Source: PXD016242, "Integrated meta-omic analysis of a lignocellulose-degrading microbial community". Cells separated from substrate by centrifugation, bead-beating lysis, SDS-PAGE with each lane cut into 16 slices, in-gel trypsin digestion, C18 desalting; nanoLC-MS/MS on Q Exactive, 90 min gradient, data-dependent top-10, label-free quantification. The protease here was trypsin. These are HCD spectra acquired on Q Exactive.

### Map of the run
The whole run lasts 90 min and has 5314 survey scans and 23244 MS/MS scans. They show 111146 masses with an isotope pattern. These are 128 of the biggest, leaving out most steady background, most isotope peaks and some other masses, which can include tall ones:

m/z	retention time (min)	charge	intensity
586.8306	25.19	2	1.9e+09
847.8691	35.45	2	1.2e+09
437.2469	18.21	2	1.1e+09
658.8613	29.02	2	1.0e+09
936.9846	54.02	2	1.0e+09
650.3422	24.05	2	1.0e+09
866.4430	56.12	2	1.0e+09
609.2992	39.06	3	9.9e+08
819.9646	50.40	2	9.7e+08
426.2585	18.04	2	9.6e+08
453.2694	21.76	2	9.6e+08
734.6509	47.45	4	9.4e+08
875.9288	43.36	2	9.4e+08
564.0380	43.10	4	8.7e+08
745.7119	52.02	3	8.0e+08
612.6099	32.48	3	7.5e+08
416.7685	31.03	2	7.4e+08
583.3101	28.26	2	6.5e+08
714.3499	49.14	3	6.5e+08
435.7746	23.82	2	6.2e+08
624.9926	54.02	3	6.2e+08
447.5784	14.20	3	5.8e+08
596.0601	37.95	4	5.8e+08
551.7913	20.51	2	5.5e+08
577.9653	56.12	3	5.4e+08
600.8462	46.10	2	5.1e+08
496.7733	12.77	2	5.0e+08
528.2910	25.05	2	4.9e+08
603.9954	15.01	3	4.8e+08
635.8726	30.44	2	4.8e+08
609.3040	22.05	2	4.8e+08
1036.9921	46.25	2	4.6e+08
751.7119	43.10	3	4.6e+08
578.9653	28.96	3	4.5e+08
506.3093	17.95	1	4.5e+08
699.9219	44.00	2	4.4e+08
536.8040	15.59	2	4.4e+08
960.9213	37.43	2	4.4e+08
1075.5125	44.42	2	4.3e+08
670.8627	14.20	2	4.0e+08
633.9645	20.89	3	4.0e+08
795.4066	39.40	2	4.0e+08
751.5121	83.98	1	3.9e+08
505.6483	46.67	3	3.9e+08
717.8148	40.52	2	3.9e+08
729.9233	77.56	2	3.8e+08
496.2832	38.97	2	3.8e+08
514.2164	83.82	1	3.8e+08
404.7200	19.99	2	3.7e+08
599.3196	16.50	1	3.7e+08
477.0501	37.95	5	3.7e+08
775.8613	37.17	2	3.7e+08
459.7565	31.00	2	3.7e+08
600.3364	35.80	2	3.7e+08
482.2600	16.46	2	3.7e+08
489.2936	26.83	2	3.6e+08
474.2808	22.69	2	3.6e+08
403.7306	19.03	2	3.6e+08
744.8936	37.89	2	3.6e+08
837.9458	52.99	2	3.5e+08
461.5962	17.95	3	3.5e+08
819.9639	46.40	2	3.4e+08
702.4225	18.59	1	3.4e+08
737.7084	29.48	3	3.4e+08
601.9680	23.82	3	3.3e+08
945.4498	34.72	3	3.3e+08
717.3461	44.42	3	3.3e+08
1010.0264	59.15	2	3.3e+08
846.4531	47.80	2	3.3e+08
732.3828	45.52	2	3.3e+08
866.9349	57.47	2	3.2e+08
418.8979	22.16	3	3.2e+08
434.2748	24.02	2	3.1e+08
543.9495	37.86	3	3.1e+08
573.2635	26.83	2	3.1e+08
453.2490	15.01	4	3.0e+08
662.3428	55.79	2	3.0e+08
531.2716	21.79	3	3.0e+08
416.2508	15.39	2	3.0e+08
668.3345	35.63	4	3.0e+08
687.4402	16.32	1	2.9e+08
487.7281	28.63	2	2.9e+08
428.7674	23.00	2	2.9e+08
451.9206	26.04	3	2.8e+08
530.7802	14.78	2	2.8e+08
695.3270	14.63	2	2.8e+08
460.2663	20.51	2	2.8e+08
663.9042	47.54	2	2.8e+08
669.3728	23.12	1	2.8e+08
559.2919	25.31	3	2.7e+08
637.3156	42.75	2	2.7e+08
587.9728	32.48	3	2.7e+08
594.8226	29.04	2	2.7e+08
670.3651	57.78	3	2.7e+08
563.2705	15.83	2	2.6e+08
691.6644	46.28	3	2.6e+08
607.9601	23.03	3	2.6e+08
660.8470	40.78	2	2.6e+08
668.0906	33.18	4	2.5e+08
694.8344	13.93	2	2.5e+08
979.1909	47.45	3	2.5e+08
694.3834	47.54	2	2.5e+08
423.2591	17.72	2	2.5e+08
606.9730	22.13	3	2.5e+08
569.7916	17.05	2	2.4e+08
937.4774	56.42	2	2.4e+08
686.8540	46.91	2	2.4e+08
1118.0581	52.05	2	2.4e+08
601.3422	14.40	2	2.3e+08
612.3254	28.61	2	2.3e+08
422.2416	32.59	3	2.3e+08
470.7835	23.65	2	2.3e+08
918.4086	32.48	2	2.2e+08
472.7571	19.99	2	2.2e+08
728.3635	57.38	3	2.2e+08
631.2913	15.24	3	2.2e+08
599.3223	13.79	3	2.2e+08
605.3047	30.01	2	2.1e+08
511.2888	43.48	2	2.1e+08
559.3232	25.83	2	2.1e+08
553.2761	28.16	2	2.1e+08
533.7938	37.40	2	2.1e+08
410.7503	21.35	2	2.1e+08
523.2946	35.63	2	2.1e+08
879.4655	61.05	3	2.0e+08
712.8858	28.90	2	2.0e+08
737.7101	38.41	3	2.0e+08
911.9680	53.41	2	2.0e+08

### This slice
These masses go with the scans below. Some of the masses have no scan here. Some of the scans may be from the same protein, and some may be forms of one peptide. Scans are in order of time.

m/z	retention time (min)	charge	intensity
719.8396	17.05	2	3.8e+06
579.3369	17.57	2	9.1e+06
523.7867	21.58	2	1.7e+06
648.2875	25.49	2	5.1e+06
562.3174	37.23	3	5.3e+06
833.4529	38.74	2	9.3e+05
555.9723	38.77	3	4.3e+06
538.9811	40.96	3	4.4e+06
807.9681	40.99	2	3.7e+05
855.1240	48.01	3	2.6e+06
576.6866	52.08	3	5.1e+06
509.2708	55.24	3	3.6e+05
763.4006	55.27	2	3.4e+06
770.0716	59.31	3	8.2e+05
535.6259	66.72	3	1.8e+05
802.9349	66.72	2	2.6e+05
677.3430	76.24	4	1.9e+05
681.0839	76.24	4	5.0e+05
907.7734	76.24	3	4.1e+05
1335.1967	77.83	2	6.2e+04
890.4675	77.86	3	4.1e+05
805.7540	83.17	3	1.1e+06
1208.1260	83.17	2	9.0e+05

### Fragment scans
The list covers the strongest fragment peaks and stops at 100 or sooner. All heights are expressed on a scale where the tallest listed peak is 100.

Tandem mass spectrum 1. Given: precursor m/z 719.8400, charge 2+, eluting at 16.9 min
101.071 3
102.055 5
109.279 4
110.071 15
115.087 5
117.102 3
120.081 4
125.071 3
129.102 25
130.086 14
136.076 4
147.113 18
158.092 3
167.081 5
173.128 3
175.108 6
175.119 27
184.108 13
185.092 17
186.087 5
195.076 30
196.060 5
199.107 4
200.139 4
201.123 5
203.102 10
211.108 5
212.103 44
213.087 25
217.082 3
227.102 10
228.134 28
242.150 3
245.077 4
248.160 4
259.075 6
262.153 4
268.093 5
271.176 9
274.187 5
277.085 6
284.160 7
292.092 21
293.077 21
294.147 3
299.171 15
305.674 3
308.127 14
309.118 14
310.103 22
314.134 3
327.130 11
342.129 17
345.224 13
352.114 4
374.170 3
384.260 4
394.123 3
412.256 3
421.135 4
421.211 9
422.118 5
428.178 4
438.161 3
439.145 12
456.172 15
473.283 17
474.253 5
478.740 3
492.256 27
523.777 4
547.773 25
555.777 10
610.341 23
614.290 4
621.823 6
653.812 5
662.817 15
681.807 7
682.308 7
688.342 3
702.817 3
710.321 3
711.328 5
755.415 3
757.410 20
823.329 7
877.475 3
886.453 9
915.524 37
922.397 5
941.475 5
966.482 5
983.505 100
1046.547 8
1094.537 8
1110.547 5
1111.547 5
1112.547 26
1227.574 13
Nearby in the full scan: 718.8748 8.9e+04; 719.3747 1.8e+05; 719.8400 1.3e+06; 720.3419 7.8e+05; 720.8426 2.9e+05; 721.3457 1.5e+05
Proposed peptide: no peptide assigned

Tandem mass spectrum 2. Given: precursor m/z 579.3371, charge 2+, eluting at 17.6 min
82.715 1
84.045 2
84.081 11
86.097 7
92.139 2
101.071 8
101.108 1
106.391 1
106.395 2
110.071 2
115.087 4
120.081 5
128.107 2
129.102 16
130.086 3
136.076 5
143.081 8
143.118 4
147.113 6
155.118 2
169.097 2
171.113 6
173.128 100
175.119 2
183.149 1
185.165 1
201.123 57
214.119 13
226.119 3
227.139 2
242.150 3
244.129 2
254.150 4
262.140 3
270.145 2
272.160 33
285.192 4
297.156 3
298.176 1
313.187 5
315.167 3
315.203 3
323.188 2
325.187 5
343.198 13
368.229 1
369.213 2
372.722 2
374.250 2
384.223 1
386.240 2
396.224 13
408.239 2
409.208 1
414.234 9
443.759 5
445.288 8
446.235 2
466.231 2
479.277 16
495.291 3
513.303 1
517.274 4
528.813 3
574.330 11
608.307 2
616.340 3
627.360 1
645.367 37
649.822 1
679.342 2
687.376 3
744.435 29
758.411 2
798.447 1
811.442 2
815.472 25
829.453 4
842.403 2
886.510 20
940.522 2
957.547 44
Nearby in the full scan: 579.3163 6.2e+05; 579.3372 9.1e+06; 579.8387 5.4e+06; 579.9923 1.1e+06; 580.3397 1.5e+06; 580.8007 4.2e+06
Proposed peptide: TVAAAVAEAARK - 99%
Fragment assignments: E-H2O immonium at 84.045, K-NH3 immonium at 84.081, K immonium at 101.108, int. AA-CO at 115.087, y1-H2O+ at 129.102, y1-NH3+ at 130.086, int. AA at 143.081, int. VA-CO at 143.118, y1+ at 147.113, int. VA at 171.113, a2+ at 173.128, b2+ at 201.123, int. AAA at 214.119, int. VAA at 242.150, b3-H2O+ at 254.150, b3+ at 272.160, int. VAAA at 313.187, a4+ at 315.203, y6++ at 323.188, b4-H2O+ at 325.187, b4+ at 343.198, y7++ at 372.722, y3+ at 374.250, a5+ at 386.240, b5-H2O+ at 396.224, y8++ at 408.239, b5+ at 414.234, y9++ at 443.759, y4+ at 445.288, y10++ at 479.277, b6-H2O+ at 495.291, b6+ at 513.303, y11++ at 528.813, y5+ at 574.330, y6-H2O+ at 627.360, y6+ at 645.367, y7+ at 744.435, y8-NH3+ at 798.447, y8+ at 815.472, y9+ at 886.510, y10-NH3+ at 940.522, y10+ at 957.547

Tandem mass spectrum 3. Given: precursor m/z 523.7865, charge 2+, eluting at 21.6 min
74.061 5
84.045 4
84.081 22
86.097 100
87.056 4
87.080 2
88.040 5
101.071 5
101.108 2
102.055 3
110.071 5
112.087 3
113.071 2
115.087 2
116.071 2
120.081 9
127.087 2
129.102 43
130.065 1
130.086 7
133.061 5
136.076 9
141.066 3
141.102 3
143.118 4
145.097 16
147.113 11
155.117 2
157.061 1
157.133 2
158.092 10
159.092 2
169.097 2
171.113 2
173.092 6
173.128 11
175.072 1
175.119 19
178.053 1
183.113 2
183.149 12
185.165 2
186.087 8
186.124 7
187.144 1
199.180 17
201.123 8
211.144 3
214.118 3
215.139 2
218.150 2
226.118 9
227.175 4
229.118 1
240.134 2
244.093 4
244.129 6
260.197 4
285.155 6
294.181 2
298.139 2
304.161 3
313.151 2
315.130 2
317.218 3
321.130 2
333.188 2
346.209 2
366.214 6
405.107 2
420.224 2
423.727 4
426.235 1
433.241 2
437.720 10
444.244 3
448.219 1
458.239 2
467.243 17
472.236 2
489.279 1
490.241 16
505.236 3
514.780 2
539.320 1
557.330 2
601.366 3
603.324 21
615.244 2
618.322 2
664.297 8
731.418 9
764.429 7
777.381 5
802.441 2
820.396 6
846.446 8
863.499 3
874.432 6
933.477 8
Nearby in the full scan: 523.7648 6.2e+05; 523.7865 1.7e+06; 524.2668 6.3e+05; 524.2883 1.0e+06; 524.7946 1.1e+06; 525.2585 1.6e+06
Proposed peptide: LSDKLWER - 99%
Fragment assignments: E-H2O immonium at 84.045, K-NH3 immonium at 84.081, L/I immonium at 86.097, D immonium at 88.040, K immonium at 101.108, E immonium at 102.055, R-NH3 immonium at 112.087, y1-NH3+ at 158.092, W immonium at 159.092, a2+ at 173.128, y1+ at 175.119, b2-H2O+ at 183.113, b2+ at 201.123, int. DK at 244.129, b3-H2O+ at 298.139, y2+ at 304.161, y5++ at 366.214, y6++ at 423.727, b4-H2O+ at 426.235, b4+ at 444.244, y7-H2O++ at 458.239, y7++ at 467.243, y3+ at 490.241, precursor-H2O++ at 514.780, b5-H2O+ at 539.320, b5+ at 557.330, y4+ at 603.324, y5+ at 731.418, y6+ at 846.446, y7+ at 933.477

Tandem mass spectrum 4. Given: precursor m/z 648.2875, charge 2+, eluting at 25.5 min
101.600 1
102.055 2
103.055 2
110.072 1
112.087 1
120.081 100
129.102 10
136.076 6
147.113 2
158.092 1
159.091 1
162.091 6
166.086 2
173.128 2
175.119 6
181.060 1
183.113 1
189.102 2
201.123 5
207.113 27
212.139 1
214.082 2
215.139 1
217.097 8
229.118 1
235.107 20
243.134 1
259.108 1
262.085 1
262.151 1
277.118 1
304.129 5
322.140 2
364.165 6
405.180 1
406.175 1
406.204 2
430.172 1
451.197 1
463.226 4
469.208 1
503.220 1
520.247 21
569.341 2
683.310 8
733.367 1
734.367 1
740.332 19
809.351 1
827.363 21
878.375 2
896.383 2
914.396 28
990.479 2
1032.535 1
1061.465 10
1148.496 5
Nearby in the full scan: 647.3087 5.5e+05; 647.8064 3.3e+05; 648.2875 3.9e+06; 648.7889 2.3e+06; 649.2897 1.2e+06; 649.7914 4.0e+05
Proposed peptide: FSFSSGYGGGSSR - 75%
Fragment assignments: R-NH3 immonium at 112.087, F immonium at 120.081, Y immonium at 136.076, y1-NH3+ at 158.092, y1+ at 175.119, a2+ at 207.113, b2-H2O+ at 217.097, b2+ at 235.107, y2+ at 262.151, int. SFS-H2O at 304.129, int. SFS at 322.140, b3-H2O+ at 364.165, y9-H2O++ at 405.180, y4+ at 406.204, b4-H2O+ at 451.197, y5+ at 463.226, b4+ at 469.208, y6-NH3+ at 503.220, y6+ at 520.247, y7+ at 683.310, y8+ at 740.332, y9-H2O+ at 809.351, y9+ at 827.363, y10-H2O+ at 896.383, y10+ at 914.396, y11+ at 1061.465, y12+ at 1148.496

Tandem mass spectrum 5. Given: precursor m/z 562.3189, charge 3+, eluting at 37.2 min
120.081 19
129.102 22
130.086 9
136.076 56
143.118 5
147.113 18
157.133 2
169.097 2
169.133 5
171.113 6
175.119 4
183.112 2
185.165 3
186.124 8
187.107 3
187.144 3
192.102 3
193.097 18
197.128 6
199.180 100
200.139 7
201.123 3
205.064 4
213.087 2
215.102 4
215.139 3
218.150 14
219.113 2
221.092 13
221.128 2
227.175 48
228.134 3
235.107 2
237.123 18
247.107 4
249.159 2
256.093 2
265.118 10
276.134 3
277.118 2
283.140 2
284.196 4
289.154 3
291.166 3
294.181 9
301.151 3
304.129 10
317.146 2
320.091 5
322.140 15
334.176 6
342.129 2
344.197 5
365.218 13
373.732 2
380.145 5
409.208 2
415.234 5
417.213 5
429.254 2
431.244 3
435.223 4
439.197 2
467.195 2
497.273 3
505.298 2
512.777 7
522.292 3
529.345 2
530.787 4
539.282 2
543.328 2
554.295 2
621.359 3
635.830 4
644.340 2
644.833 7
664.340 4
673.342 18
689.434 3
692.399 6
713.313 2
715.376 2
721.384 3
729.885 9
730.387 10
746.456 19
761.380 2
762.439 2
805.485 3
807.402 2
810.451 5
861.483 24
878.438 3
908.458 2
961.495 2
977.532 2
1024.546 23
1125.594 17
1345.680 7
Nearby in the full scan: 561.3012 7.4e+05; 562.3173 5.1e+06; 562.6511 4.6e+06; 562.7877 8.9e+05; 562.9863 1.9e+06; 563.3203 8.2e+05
Proposed peptide: ILIGYTYDGKPVFAK - 99%
Fragment assignments: F immonium at 120.081, y1-H2O+ at 129.102, y1-NH3+ at 130.086, Y immonium at 136.076, int. IG-CO at 143.118, y1+ at 147.113, int. PV-CO at 169.133, int. IG at 171.113, y3++ at 183.112, int. GK at 186.124, int. GY-CO at 193.097, int. PV at 197.128, a2+ at 199.180, y2-H2O+ at 200.139, y2-NH3+ at 201.123, y2+ at 218.150, int. FA at 219.113, int. GY at 221.092, b2+ at 227.175, int. YT-CO at 237.123, int. YT-H2O at 247.107, int. YT at 265.118, int. LIG at 284.196, int. DGK at 301.151, int. GYT-H2O at 304.129, int. GYT at 322.140, int. IGY at 334.176, int. PVF at 344.197, y3+ at 365.218, y7++ at 373.732, int. TYD at 380.145, int. PVFA at 415.234, y8++ at 431.244, int. IGYT at 435.223, y9++ at 512.777, b10-NH3++ at 554.295, y11-H2O++ at 635.830, y11++ at 644.833, y12-H2O++ at 664.340, y12++ at 673.342, y6+ at 689.434, y13++ at 729.885, y13++ isotope at 730.387, y7+ at 746.456, y8+ at 861.483, y9+ at 1024.546, y10+ at 1125.594, y12+ at 1345.680

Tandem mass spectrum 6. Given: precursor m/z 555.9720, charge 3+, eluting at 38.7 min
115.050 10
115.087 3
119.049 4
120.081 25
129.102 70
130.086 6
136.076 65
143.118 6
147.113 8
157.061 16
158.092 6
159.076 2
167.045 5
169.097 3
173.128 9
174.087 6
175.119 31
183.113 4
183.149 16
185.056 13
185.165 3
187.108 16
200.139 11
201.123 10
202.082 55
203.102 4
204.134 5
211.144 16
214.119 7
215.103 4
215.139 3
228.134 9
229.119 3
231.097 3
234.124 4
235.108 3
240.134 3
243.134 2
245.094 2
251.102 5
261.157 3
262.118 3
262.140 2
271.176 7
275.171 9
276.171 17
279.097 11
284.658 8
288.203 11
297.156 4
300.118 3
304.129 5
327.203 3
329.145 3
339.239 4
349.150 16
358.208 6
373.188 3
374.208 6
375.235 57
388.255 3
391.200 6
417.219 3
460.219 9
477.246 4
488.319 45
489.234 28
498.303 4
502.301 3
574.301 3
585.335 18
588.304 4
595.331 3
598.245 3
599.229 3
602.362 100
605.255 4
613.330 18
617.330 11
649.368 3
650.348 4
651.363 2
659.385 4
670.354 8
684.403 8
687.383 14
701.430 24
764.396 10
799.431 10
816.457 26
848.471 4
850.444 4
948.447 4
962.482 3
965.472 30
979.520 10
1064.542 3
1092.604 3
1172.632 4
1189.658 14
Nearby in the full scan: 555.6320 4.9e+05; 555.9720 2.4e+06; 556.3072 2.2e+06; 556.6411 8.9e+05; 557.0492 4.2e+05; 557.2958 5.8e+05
Proposed peptide: SNFKPLYDVNLSIR - 99%
Fragment assignments: F immonium at 120.081, Y immonium at 136.076, y1-NH3+ at 158.092, int. LS-CO at 173.128, a2+ at 174.087, y1+ at 175.119, int. LS-H2O at 183.113, int. PL-CO at 183.149, b2-NH3+ at 185.056, int. DV-CO at 187.108, int. NL-CO at 200.139, int. LS at 201.123, b2+ at 202.082, int. PL at 211.144, int. VN at 214.119, int. DV at 215.103, int. NL at 228.134, int. NF-CO at 234.124, int. YD-CO at 251.102, int. NF at 262.118, y2-NH3+ at 271.176, int. FK at 276.171, int. YD at 279.097, y2+ at 288.203, int. VNL at 327.203, int. DVN at 329.145, int. KPL at 339.239, b3+ at 349.150, y3-NH3+ at 358.208, int. PLY at 374.208, y3+ at 375.235, b4-NH3+ at 460.219, b4+ at 477.246, y4+ at 488.319, int. PLYD at 489.234, int. KPLY at 502.301, b5+ at 574.301, y5-NH3+ at 585.335, int. PLYDV at 588.304, y10++ at 595.331, y5+ at 602.362, y11++ at 659.385, b6-NH3+ at 670.354, y6-NH3+ at 684.403, b6+ at 687.383, y6+ at 701.430, y7-NH3+ at 799.431, y7+ at 816.457, b7+ at 850.444, b8-NH3+ at 948.447, b8+ at 965.472, y8+ at 979.520, b9+ at 1064.542, y9+ at 1092.604, y10-NH3+ at 1172.632, y10+ at 1189.658

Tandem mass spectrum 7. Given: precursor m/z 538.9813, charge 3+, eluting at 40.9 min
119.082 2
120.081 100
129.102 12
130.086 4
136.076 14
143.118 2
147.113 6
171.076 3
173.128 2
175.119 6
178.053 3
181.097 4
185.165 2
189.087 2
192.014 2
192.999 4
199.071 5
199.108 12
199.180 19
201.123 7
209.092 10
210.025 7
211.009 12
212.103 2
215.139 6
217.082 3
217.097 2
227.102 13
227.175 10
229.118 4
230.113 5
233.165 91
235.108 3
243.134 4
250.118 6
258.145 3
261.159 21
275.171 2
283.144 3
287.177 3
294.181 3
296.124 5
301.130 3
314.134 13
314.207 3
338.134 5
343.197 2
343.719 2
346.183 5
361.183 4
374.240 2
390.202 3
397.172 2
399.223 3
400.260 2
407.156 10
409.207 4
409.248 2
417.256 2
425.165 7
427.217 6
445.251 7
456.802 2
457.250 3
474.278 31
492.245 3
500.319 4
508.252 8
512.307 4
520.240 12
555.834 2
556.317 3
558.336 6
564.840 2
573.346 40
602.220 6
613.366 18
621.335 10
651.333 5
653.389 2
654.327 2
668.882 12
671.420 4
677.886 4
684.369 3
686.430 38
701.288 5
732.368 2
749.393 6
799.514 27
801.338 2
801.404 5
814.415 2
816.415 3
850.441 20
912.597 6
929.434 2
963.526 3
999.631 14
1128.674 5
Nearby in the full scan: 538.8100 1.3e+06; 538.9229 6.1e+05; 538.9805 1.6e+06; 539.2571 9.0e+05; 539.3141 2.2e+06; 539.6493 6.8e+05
Proposed peptide: FIEPESLLIVGNRK - 99%
Fragment assignments: F immonium at 120.081, y1-H2O+ at 129.102, y1-NH3+ at 130.086, y1+ at 147.113, int. SL-CO at 173.128, int. ES-CO at 189.087, int. ES-H2O at 199.071, int. EP-CO at 199.108, int. LL-CO at 199.180, int. SL at 201.123, int. EP-H2O at 209.092, int. IE-CO at 215.139, int. ES at 217.082, int. EP at 227.102, int. LL at 227.175, a2+ at 233.165, int. IE at 243.134, b2+ at 261.159, y5++ at 287.177, int. PES-H2O at 296.124, int. PES at 314.134, int. SLL at 314.207, y6++ at 343.719, b3+ at 390.202, y7++ at 400.260, y11+++ at 409.248, y3+ at 417.256, int. PESL at 427.217, y8++ at 456.802, y4-NH3+ at 457.250, y4+ at 474.278, y9++ at 500.319, y10-H2O++ at 555.834, y5-NH3+ at 556.317, y10++ at 564.840, y5+ at 573.346, y11++ at 613.366, int. PESLLI at 653.389, y12-H2O++ at 668.882, y12++ at 677.886, y6+ at 686.430, y7+ at 799.514, b7+ at 816.415, y8+ at 912.597, y9+ at 999.631, y10+ at 1128.674
Another precursor seems to contribute: HYADDVVEYFVQK (3+, m/z 538.26): y2+ at 275.171, b2+ at 301.130, y3+ at 374.240, b5+ at 602.220, y5+ at 684.369, b6+ at 701.288

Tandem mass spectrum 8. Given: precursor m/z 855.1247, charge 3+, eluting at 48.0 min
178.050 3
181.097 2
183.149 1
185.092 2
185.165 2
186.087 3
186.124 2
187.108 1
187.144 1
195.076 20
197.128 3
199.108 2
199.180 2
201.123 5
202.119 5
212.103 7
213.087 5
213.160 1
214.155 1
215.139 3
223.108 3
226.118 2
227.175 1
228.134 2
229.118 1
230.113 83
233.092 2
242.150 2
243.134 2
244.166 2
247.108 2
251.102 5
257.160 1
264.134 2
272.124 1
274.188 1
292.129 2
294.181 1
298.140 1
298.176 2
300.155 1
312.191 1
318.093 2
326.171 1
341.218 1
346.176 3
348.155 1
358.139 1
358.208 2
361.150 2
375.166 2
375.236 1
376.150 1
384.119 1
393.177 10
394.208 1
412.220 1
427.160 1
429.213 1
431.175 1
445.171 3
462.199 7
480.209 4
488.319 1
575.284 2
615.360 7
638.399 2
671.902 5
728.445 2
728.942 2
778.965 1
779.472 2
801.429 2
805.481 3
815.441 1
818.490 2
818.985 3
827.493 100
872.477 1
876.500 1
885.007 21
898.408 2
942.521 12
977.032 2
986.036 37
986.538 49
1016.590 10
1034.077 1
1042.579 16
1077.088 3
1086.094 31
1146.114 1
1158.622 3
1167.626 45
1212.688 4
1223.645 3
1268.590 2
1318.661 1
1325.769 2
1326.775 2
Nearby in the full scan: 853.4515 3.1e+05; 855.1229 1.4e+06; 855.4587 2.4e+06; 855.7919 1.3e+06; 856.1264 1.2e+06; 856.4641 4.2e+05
Proposed peptide: TQYSLSDDPTLLGRPQGFVITVR - 99%
Fragment assignments: int. PT-H2O at 181.097, int. VI-CO at 185.165, int. QG at 186.087, int. TL-CO at 187.144, int. TL-H2O at 197.128, int. PT at 199.108, int. LL-CO at 199.180, int. SL at 201.123, a2+ at 202.119, b2-H2O+ at 212.103, b2-NH3+ at 213.087, int. VI at 213.160, int. TL at 215.139, int. YS-CO at 223.108, int. PQ at 226.118, int. LL at 227.175, b2+ at 230.113, int. YS-H2O at 233.092, int. YS at 251.102, y2-NH3+ at 257.160, int. QY-CO at 264.134, y2+ at 274.188, int. QY at 292.129, int. PTL-H2O at 294.181, int. PTL at 312.191, int. SDD at 318.093, y3-NH3+ at 358.208, b3-H2O+ at 375.166, y3+ at 375.236, b3-NH3+ at 376.150, b3+ at 393.177, int. LSDD at 431.175, b4-H2O+ at 462.199, b4+ at 480.209, y4+ at 488.319, b5-H2O+ at 575.284, y11++ at 615.360, int. PTLLGR at 638.399, y12++ at 671.902, y13++ at 728.445, y13++ isotope at 728.942, y14++ at 778.965, y14++ isotope at 779.472, y15-H2O++ at 818.490, y15-NH3++ at 818.985, y15++ at 827.493, y16-NH3++ at 876.500, y16++ at 885.007, y17++ at 942.521, y18-H2O++ at 977.032, y18++ at 986.036, y18++ isotope at 986.538, y9+ at 1016.590, y19++ at 1042.579, y20-H2O++ at 1077.088, y20++ at 1086.094, y21-H2O++ at 1158.622, y21++ at 1167.626, y11-NH3+ at 1212.688, y12-NH3+ at 1325.769, y12-NH3+ isotope at 1326.775

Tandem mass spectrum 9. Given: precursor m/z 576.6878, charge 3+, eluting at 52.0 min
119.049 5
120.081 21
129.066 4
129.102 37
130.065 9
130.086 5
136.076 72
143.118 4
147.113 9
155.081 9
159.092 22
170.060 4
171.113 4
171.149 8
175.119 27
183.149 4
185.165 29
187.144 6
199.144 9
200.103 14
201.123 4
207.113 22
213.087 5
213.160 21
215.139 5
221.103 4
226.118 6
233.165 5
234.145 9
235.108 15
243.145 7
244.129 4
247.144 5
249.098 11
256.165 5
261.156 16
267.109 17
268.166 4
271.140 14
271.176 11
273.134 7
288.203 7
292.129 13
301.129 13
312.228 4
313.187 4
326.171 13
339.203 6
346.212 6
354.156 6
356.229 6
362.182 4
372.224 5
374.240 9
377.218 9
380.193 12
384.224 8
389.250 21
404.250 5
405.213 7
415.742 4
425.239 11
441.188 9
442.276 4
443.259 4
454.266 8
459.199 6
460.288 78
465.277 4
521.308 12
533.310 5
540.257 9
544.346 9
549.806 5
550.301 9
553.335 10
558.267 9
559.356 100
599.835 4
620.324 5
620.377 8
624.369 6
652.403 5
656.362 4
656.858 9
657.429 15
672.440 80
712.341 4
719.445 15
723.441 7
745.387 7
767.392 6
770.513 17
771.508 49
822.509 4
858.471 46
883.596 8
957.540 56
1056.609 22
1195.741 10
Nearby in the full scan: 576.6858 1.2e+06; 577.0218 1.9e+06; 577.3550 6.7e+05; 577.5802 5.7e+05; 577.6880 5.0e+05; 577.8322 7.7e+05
Proposed peptide: YAGLKPDLVVLVATIR - 99%
Fragment assignments: int. AG at 129.066, Y immonium at 136.076, int. GL-CO at 143.118, int. GL at 171.113, int. VV-CO at 171.149, y1+ at 175.119, int. LV-CO at 185.165, int. TI-CO at 187.144, int. VV at 199.144, a2+ at 207.113, int. PD at 213.087, int. LV at 213.160, int. TI at 215.139, b2+ at 235.108, y2-NH3+ at 271.176, y2+ at 288.203, b3+ at 292.129, int. LVV at 312.228, int. PDL at 326.171, y3-NH3+ at 372.224, a4+ at 377.218, y3+ at 389.250, b4+ at 405.213, int. PDLV at 425.239, y4-H2O+ at 442.276, y4-NH3+ at 443.259, int. LKPD at 454.266, y4+ at 460.288, b5+ at 533.310, y5+ at 559.356, y6+ at 672.440, b7+ at 745.387, y7+ at 771.508, b8+ at 858.471, b9+ at 957.540, b10+ at 1056.609, y11+ at 1195.741

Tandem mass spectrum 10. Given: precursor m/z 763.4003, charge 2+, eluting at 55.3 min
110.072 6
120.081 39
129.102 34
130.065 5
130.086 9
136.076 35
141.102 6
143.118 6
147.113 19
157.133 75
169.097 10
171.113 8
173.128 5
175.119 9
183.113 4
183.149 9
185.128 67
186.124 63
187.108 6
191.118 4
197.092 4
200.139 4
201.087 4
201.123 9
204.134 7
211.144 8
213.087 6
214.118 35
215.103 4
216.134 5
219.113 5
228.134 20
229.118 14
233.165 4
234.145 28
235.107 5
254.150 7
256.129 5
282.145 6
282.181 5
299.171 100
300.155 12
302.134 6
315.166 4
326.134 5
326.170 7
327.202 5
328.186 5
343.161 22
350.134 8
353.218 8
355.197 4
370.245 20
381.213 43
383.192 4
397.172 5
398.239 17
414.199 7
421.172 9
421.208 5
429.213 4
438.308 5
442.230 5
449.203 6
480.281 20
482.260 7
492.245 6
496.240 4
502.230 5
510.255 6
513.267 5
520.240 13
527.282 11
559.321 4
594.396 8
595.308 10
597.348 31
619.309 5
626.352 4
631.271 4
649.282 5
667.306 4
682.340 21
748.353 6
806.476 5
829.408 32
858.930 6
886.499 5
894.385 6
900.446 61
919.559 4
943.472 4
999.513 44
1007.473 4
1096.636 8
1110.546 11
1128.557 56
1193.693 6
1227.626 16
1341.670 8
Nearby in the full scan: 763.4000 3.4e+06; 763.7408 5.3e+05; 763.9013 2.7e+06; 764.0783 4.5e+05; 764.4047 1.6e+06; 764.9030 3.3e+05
Proposed peptide: ALNVEVAFSDVFSK - 99%
Fragment assignments: F immonium at 120.081, y1-H2O+ at 129.102, y1-NH3+ at 130.086, int. VA-CO at 143.118, y1+ at 147.113, a2+ at 157.133, int. VA at 171.113, b2+ at 185.128, int. NV-CO at 186.124, int. DV-CO at 187.108, int. AF-CO at 191.118, int. LN-CO at 200.139, int. VE-CO at 201.123, int. NV at 214.118, int. DV at 215.103, y2-H2O+ at 216.134, int. AF at 219.113, int. LN at 228.134, int. VE at 229.118, y2+ at 234.145, int. FS at 235.107, b3-NH3+ at 282.145, b3+ at 299.171, int. EVA at 300.155, int. SDV at 302.134, int. LNV at 327.202, int. VEV at 328.186, int. NVE at 343.161, int. FSD at 350.134, a4+ at 370.245, y3+ at 381.213, b4+ at 398.239, int. AFSD at 421.172, int. NVEV at 442.230, int. FSDV at 449.203, y4+ at 480.281, b5-NH3+ at 510.255, b5+ at 527.282, y5+ at 595.308, b6+ at 626.352, y6+ at 682.340, y7+ at 829.408, y8+ at 900.446, y9+ at 999.513, y10-H2O+ at 1110.546, y10+ at 1128.557, y11+ at 1227.626, y12+ at 1341.670

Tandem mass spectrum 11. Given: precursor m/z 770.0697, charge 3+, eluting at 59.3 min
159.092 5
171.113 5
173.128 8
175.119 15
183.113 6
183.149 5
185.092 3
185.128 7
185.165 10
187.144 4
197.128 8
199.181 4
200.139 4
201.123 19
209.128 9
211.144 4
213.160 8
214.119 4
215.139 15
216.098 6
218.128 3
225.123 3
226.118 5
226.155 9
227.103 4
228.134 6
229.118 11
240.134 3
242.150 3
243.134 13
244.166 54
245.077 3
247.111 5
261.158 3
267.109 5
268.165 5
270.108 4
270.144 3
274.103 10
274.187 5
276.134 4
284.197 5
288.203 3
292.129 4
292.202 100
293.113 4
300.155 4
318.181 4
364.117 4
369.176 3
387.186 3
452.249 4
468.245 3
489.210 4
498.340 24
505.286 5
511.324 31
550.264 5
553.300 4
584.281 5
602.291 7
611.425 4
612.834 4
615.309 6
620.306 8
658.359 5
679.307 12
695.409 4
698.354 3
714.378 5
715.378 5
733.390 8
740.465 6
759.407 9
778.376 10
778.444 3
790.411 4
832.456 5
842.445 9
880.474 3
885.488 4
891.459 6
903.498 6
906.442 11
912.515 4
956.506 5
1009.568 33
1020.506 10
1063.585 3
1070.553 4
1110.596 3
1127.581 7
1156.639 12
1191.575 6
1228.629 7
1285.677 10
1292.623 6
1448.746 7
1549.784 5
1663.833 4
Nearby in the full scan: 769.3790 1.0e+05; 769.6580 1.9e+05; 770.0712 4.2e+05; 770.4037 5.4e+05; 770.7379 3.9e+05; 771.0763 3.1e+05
Proposed peptide: LSSGAGFIVAITGDIM(+15.99)TM(+15.99)PGLPK - 99%
Fragment assignments: a2+ at 173.128, b2-H2O+ at 183.113, b2+ at 201.123, int. SGA at 216.098, y2-H2O+ at 226.155, y2+ at 244.166, int. PGL at 268.165, b3-H2O+ at 270.144, int. TGD at 274.103, int. AGF at 276.134, int. IVA at 284.197, int. GFI at 318.181, int. ITGD at 387.186, y5+ at 511.324, b7-H2O+ at 602.291, b7+ at 620.306, y6+ at 658.359, y7-CH4SO+ at 695.409, b8-H2O+ at 715.378, b8+ at 733.390, y7+ at 759.407, b9+ at 832.456, y8-CH4SO+ at 842.445, b10-H2O+ at 885.488, b10+ at 903.498, y8+ at 906.442, y10-CH4SO+ at 1070.553, y11-CH4SO+ at 1127.581, b13-H2O+ at 1156.639, y11+ at 1191.575, y12-CH4SO+ at 1228.629, y12+ at 1292.623, b16+ at 1549.784

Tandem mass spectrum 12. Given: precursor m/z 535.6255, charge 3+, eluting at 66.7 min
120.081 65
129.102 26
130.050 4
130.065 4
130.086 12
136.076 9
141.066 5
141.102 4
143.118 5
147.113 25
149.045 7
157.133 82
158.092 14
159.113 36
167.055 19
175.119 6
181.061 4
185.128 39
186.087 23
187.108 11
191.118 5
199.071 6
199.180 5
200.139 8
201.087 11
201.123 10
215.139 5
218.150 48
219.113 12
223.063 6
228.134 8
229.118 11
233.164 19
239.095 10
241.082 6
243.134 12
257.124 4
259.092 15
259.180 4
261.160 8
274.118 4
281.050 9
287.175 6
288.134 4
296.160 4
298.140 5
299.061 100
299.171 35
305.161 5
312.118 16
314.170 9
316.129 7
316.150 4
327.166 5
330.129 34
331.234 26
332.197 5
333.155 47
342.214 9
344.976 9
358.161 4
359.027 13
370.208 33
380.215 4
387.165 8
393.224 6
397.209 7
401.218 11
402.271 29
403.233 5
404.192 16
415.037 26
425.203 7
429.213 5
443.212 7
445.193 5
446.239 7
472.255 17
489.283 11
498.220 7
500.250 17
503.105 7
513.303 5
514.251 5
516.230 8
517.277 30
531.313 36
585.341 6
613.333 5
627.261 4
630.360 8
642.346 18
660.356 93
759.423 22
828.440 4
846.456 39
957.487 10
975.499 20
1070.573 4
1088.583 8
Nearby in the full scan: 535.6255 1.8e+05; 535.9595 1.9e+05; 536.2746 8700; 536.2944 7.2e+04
Proposed peptide: ALNAFIESVEEALAK - 99%
Fragment assignments: F immonium at 120.081, y1-H2O+ at 129.102, y1-NH3+ at 130.086, y1+ at 147.113, a2+ at 157.133, int. NA-CO at 158.092, int. SV-CO at 159.113, b2+ at 185.128, int. NA at 186.087, int. SV at 187.108, int. AF-CO at 191.118, y2-H2O+ at 200.139, int. EA at 201.087, y2-NH3+ at 201.123, int. IE-CO at 215.139, y2+ at 218.150, int. AF at 219.113, int. LN at 228.134, int. VE at 229.118, int. FI-CO at 233.164, int. EE-H2O at 241.082, int. IE at 243.134, int. EE at 259.092, int. FI at 261.160, int. EAL-H2O at 296.160, int. ESV-H2O at 298.140, b3+ at 299.171, int. EEA-H2O at 312.118, int. EAL at 314.170, int. ESV at 316.150, int. EEA at 330.129, y3+ at 331.234, int. AFI at 332.197, int. NAF at 333.155, a4+ at 342.214, int. VEE at 358.161, b4+ at 370.208, y7++ at 380.215, y4+ at 402.271, int. EEAL at 443.212, int. ESVE at 445.193, int. LNAF at 446.239, a5+ at 489.283, b5-NH3+ at 500.250, y5-H2O+ at 513.303, b5+ at 517.277, y5+ at 531.313, b6-NH3+ at 613.333, b6+ at 630.360, y6-H2O+ at 642.346, y6+ at 660.356, y7+ at 759.423, y8+ at 846.456, y9-H2O+ at 957.487, y9+ at 975.499, y10-H2O+ at 1070.573, y10+ at 1088.583

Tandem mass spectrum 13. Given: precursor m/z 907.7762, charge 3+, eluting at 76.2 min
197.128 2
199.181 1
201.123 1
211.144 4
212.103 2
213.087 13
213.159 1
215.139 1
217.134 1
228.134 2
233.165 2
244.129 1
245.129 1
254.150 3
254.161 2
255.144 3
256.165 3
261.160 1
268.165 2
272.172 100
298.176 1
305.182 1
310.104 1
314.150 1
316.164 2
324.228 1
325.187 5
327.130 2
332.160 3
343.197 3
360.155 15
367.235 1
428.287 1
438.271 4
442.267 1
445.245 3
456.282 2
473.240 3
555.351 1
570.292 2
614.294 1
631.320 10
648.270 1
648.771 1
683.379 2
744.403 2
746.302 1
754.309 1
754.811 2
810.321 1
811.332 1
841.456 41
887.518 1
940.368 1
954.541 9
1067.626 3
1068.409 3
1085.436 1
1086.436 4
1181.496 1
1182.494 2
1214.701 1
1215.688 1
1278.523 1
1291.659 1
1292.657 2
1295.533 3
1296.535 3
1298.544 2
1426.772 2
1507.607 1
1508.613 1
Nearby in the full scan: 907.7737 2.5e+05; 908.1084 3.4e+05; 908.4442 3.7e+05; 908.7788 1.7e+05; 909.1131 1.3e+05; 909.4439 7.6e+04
Proposed peptide: AIASLVSDEELNPDFILPLPFDPR and an iron(III) ion in place of three protons (+52.911 Da), position not fixed by the fragments - 90%
Fragment assignments: int. SL at 201.123, int. LP at 211.144, int. NP at 212.103, int. PD at 213.087, int. LV at 213.159, int. PF-CO at 217.134, int. LN at 228.134, int. FI-CO at 233.165, int. PF at 245.129, y2-H2O+ at 254.161, y2-NH3+ at 255.144, b3+ at 256.165, int. FI at 261.160, y2+ at 272.172, y5++ at 316.164, int. ILP at 324.228, b4-H2O+ at 325.187, int. NPD at 327.130, b4+ at 343.197, int. PDF at 360.155, a5+ at 428.287, b5-H2O+ at 438.271, b5+ at 456.282, int. PDFI at 473.240, b6+ at 555.351, int. PLPFD at 570.292, y5-NH3+ at 614.294, y5+ at 631.320, int. PDFILP at 683.379, y6+ at 744.403, b8+ at 810.321, y7+ at 841.456, y8+ at 954.541, y9+ at 1067.626, b10+ at 1068.409, b11+ at 1181.496, b11+ isotope at 1182.494, y10+ at 1214.701, b12+ at 1295.533, b12+ isotope at 1296.535, y12+ at 1426.772, b14+ at 1507.607, b14+ isotope at 1508.613

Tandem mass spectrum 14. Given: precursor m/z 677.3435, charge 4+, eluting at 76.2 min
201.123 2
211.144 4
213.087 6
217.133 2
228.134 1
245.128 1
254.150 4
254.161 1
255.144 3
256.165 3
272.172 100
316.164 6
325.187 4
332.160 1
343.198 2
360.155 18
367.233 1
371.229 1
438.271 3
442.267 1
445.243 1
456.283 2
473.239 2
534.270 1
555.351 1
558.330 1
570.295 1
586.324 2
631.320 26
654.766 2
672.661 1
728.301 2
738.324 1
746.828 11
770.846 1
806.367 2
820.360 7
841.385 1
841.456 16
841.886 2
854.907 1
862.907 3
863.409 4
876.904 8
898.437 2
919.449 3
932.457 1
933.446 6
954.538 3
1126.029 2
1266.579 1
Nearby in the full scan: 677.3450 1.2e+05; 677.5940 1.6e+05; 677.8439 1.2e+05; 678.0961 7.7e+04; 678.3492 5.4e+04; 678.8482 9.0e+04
Proposed peptide: AIASLVSDEELNPDFILPLPFDPR plus a potassium ion in place of a proton (+37.956 Da), site not determined - 40%
Fragment assignments: int. SL at 201.123, int. LP at 211.144, int. DP at 213.087, int. PF-CO at 217.133, int. LN at 228.134, int. PF at 245.128, y2-H2O+ at 254.161, y2-NH3+ at 255.144, b3+ at 256.165, y2+ at 272.172, y5++ at 316.164, b4-H2O+ at 325.187, b4+ at 343.198, int. PFD at 360.155, int. ASLV at 371.229, b5-H2O+ at 438.271, b5+ at 456.283, int. LPFD at 473.239, y4+ at 534.270, b6+ at 555.351, int. PLPFD at 570.295, y5+ at 631.320, y7+ at 841.456, y8+ at 954.538, y19++ at 1126.029

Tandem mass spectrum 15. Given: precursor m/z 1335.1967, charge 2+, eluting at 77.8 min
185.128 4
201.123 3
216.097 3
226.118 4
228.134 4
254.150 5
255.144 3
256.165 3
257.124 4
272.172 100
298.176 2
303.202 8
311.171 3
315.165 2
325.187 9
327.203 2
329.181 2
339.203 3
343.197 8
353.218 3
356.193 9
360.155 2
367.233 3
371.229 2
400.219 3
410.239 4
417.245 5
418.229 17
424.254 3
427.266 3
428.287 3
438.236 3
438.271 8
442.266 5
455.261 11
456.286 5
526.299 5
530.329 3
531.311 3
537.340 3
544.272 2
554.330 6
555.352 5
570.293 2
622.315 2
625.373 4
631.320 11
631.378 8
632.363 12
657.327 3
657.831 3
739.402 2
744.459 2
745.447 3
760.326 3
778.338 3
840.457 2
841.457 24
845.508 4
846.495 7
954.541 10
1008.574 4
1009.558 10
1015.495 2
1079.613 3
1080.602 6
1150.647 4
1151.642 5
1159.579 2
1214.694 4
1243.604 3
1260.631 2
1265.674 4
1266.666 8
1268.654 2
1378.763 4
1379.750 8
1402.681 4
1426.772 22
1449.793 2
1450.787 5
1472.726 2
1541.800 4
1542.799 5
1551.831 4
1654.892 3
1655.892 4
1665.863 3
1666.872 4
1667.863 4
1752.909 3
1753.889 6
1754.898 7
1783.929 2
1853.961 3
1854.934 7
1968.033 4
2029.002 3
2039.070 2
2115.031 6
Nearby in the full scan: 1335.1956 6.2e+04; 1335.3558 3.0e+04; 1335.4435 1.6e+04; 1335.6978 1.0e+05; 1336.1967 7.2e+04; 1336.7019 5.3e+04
Compared with scan 13, the neutral mass is about 51.93 Da lighter. The peaks in common include that scan's b5+, b6+, y2+, y5+, y7+, y8+, y10+ and y12+. Shifted by that mass: scan 13's b12+ to 1243.604.
Proposed peptide: AIASLVSDEELN(+0.98)PDFILPLPFDPR - 99%
Fragment assignments: b2+ at 185.128, int. SL at 201.123, y2-NH3+ at 255.144, b3+ at 256.165, y2+ at 272.172, b4-H2O+ at 325.187, b4+ at 343.197, int. PDF at 360.155, int. ASLV at 371.229, a5+ at 428.287, b5-H2O+ at 438.271, b5+ at 456.286, b6-H2O+ at 537.340, b6+ at 555.352, int. PLPFD at 570.293, y5+ at 631.320, b8-H2O+ at 739.402, y7+ at 841.457, y8+ at 954.541, b10+ at 1015.495, y10+ at 1214.694, b12+ at 1243.604, y12+ at 1426.772, y13+ at 1541.800, y13+ isotope at 1542.799, y14+ at 1654.892, y14+ isotope at 1655.892, y15+ at 1783.929, b19+ at 2039.070, y18+ at 2115.031

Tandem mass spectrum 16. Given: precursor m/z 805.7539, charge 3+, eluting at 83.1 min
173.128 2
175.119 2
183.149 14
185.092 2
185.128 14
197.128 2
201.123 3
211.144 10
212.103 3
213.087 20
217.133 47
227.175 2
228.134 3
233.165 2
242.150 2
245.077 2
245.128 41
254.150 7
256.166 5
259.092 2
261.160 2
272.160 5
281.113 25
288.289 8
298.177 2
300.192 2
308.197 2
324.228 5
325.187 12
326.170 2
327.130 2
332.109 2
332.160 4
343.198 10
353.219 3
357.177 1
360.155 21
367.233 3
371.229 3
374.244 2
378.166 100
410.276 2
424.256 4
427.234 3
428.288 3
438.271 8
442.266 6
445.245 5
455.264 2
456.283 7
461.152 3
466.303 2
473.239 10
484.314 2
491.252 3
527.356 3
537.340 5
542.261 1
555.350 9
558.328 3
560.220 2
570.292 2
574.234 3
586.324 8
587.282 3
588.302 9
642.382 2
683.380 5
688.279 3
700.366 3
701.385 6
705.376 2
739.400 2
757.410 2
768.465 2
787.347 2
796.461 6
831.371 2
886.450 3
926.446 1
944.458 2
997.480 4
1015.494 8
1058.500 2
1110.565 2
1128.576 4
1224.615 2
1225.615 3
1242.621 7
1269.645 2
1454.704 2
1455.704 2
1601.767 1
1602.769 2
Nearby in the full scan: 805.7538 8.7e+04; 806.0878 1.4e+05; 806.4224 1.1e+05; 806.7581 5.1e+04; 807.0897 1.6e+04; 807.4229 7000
Against scan 15, the neutral mass is about 254.14 Da lighter. The peaks in common include that scan's b2+, b3+, b4+, b5+, b6+ and b10+.
Proposed peptide: AIASLVSDEELNPDFILPLPFD - 99%
Fragment assignments: int. SL-CO at 173.128, int. LP-CO at 183.149, int. PD-CO at 185.092, b2+ at 185.128, int. SL at 201.123, int. LP at 211.144, int. NP at 212.103, int. PD at 213.087, int. PF-CO at 217.133, int. IL at 227.175, int. LN at 228.134, int. FI-CO at 233.165, int. DE at 245.077, int. PF at 245.128, int. IAS-H2O at 254.150, b3+ at 256.166, int. EE at 259.092, int. FI at 261.160, int. IAS at 272.160, y2+ at 281.113, int. SLV at 300.192, int. PLP at 308.197, int. ILP at 324.228, b4-H2O+ at 325.187, int. NPD at 327.130, int. SDE at 332.109, b4+ at 343.198, int. ELN at 357.177, y3-H2O+ at 360.155, int. ASLV at 371.229, int. FIL at 374.244, y3+ at 378.166, a5+ at 428.288, b5-H2O+ at 438.271, int. PLPF at 455.264, b5+ at 456.283, int. SDEE at 461.152, y4-H2O+ at 473.239, y4+ at 491.252, a6+ at 527.356, b6-H2O+ at 537.340, b6+ at 555.350, y5-H2O+ at 570.292, int. PDFIL at 586.324, y5+ at 588.302, b7+ at 642.382, y6-H2O+ at 683.380, y6+ at 701.385, b8-H2O+ at 739.400, b8+ at 757.410, y7-H2O+ at 796.461, b9+ at 886.450, b10-H2O+ at 997.480, b10+ at 1015.494, b11-H2O+ at 1110.565, b11+ at 1128.576, b12-H2O+ at 1224.615, b12+ at 1242.621, y11-H2O+ at 1269.645, b14+ at 1454.704, b14+ isotope at 1455.704, b15+ at 1601.767, b15+ isotope at 1602.769

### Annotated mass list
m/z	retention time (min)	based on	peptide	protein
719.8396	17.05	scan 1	unknown	-
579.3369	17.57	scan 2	TVAAAVAEAARK	Malic protein NAD-binding protein (A3DCA3)
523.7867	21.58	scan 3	LSDKLWER	fhs
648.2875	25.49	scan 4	FSFSSGYGGGSSR (uncertain)	-
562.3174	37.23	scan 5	ILIGYTYDGKPVFAK	fhs
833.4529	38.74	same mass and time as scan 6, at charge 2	SNFKPLYDVNLSIR	fhs
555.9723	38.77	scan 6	SNFKPLYDVNLSIR	fhs
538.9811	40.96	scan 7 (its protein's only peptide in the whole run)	FIEPESLLIVGNRK	CBS domain-containing protein (F4LWJ2) (rests on one peptide)
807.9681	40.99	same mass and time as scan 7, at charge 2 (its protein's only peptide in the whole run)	FIEPESLLIVGNRK	CBS domain-containing protein (F4LWJ2) (rests on one peptide)
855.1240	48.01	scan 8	TQYSLSDDPTLLGRPQGFVITVR	fhs
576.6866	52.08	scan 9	YAGLKPDLVVLVATIR	fhs
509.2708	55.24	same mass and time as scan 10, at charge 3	ALNVEVAFSDVFSK	fhs
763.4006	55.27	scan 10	ALNVEVAFSDVFSK	fhs
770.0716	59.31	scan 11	LSSGAGFIVAITGDIM(+15.99)TM(+15.99)PGLPK	fhs
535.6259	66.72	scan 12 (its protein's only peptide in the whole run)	ALNAFIESVEEALAK	Histone family protein DNA-binding protein (A3DIS7) (rests on one peptide)
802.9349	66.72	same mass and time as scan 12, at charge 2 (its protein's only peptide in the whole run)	ALNAFIESVEEALAK	Histone family protein DNA-binding protein (A3DIS7) (rests on one peptide)
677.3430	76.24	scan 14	AIASLVSDEELNPDFILPLPFDPR with a potassium ion in place of a proton (+37.956 Da); the site is not settled (only a guess)	Malic protein NAD-binding protein (A3DCA3), if the peptide is right
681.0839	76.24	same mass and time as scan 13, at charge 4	AIASLVSDEELNPDFILPLPFDPR with an iron(III) ion in place of three protons (+52.911 Da); the site is not settled	Malic protein NAD-binding protein (A3DCA3)
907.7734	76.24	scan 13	AIASLVSDEELNPDFILPLPFDPR + an iron(III) ion in place of three protons (+52.911 Da) (site open)	Malic protein NAD-binding protein (A3DCA3)
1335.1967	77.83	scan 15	AIASLVSDEELN(+0.98)PDFILPLPFDPR	Malic protein NAD-binding protein (A3DCA3)
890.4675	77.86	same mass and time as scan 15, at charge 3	AIASLVSDEELN(+0.98)PDFILPLPFDPR	Malic protein NAD-binding protein (A3DCA3)
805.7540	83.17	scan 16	AIASLVSDEELNPDFILPLPFD	Malic protein NAD-binding protein (A3DCA3)
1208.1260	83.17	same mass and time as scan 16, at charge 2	AIASLVSDEELNPDFILPLPFD	Malic protein NAD-binding protein (A3DCA3)

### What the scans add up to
- Scans 2, 13, 15 and 16: 3 peptides of Malic protein NAD-binding protein (Cthe_0344, A3DCA3, Acetivibrio thermocellus). These scans cover residues 346-369 and 373-384 of its 390 residues. Scan 14 may belong here too.
- Scans 3, 5, 6, 8, 9, 10 and 11: 7 peptides of Formate--tetrahydrofolate ligase (fhs, A3DI22, Acetivibrio thermocellus). These scans cover residues 40-47, 222-236, 317-332, 398-411, 432-445, 489-511 and 515-537 of its 556 residues.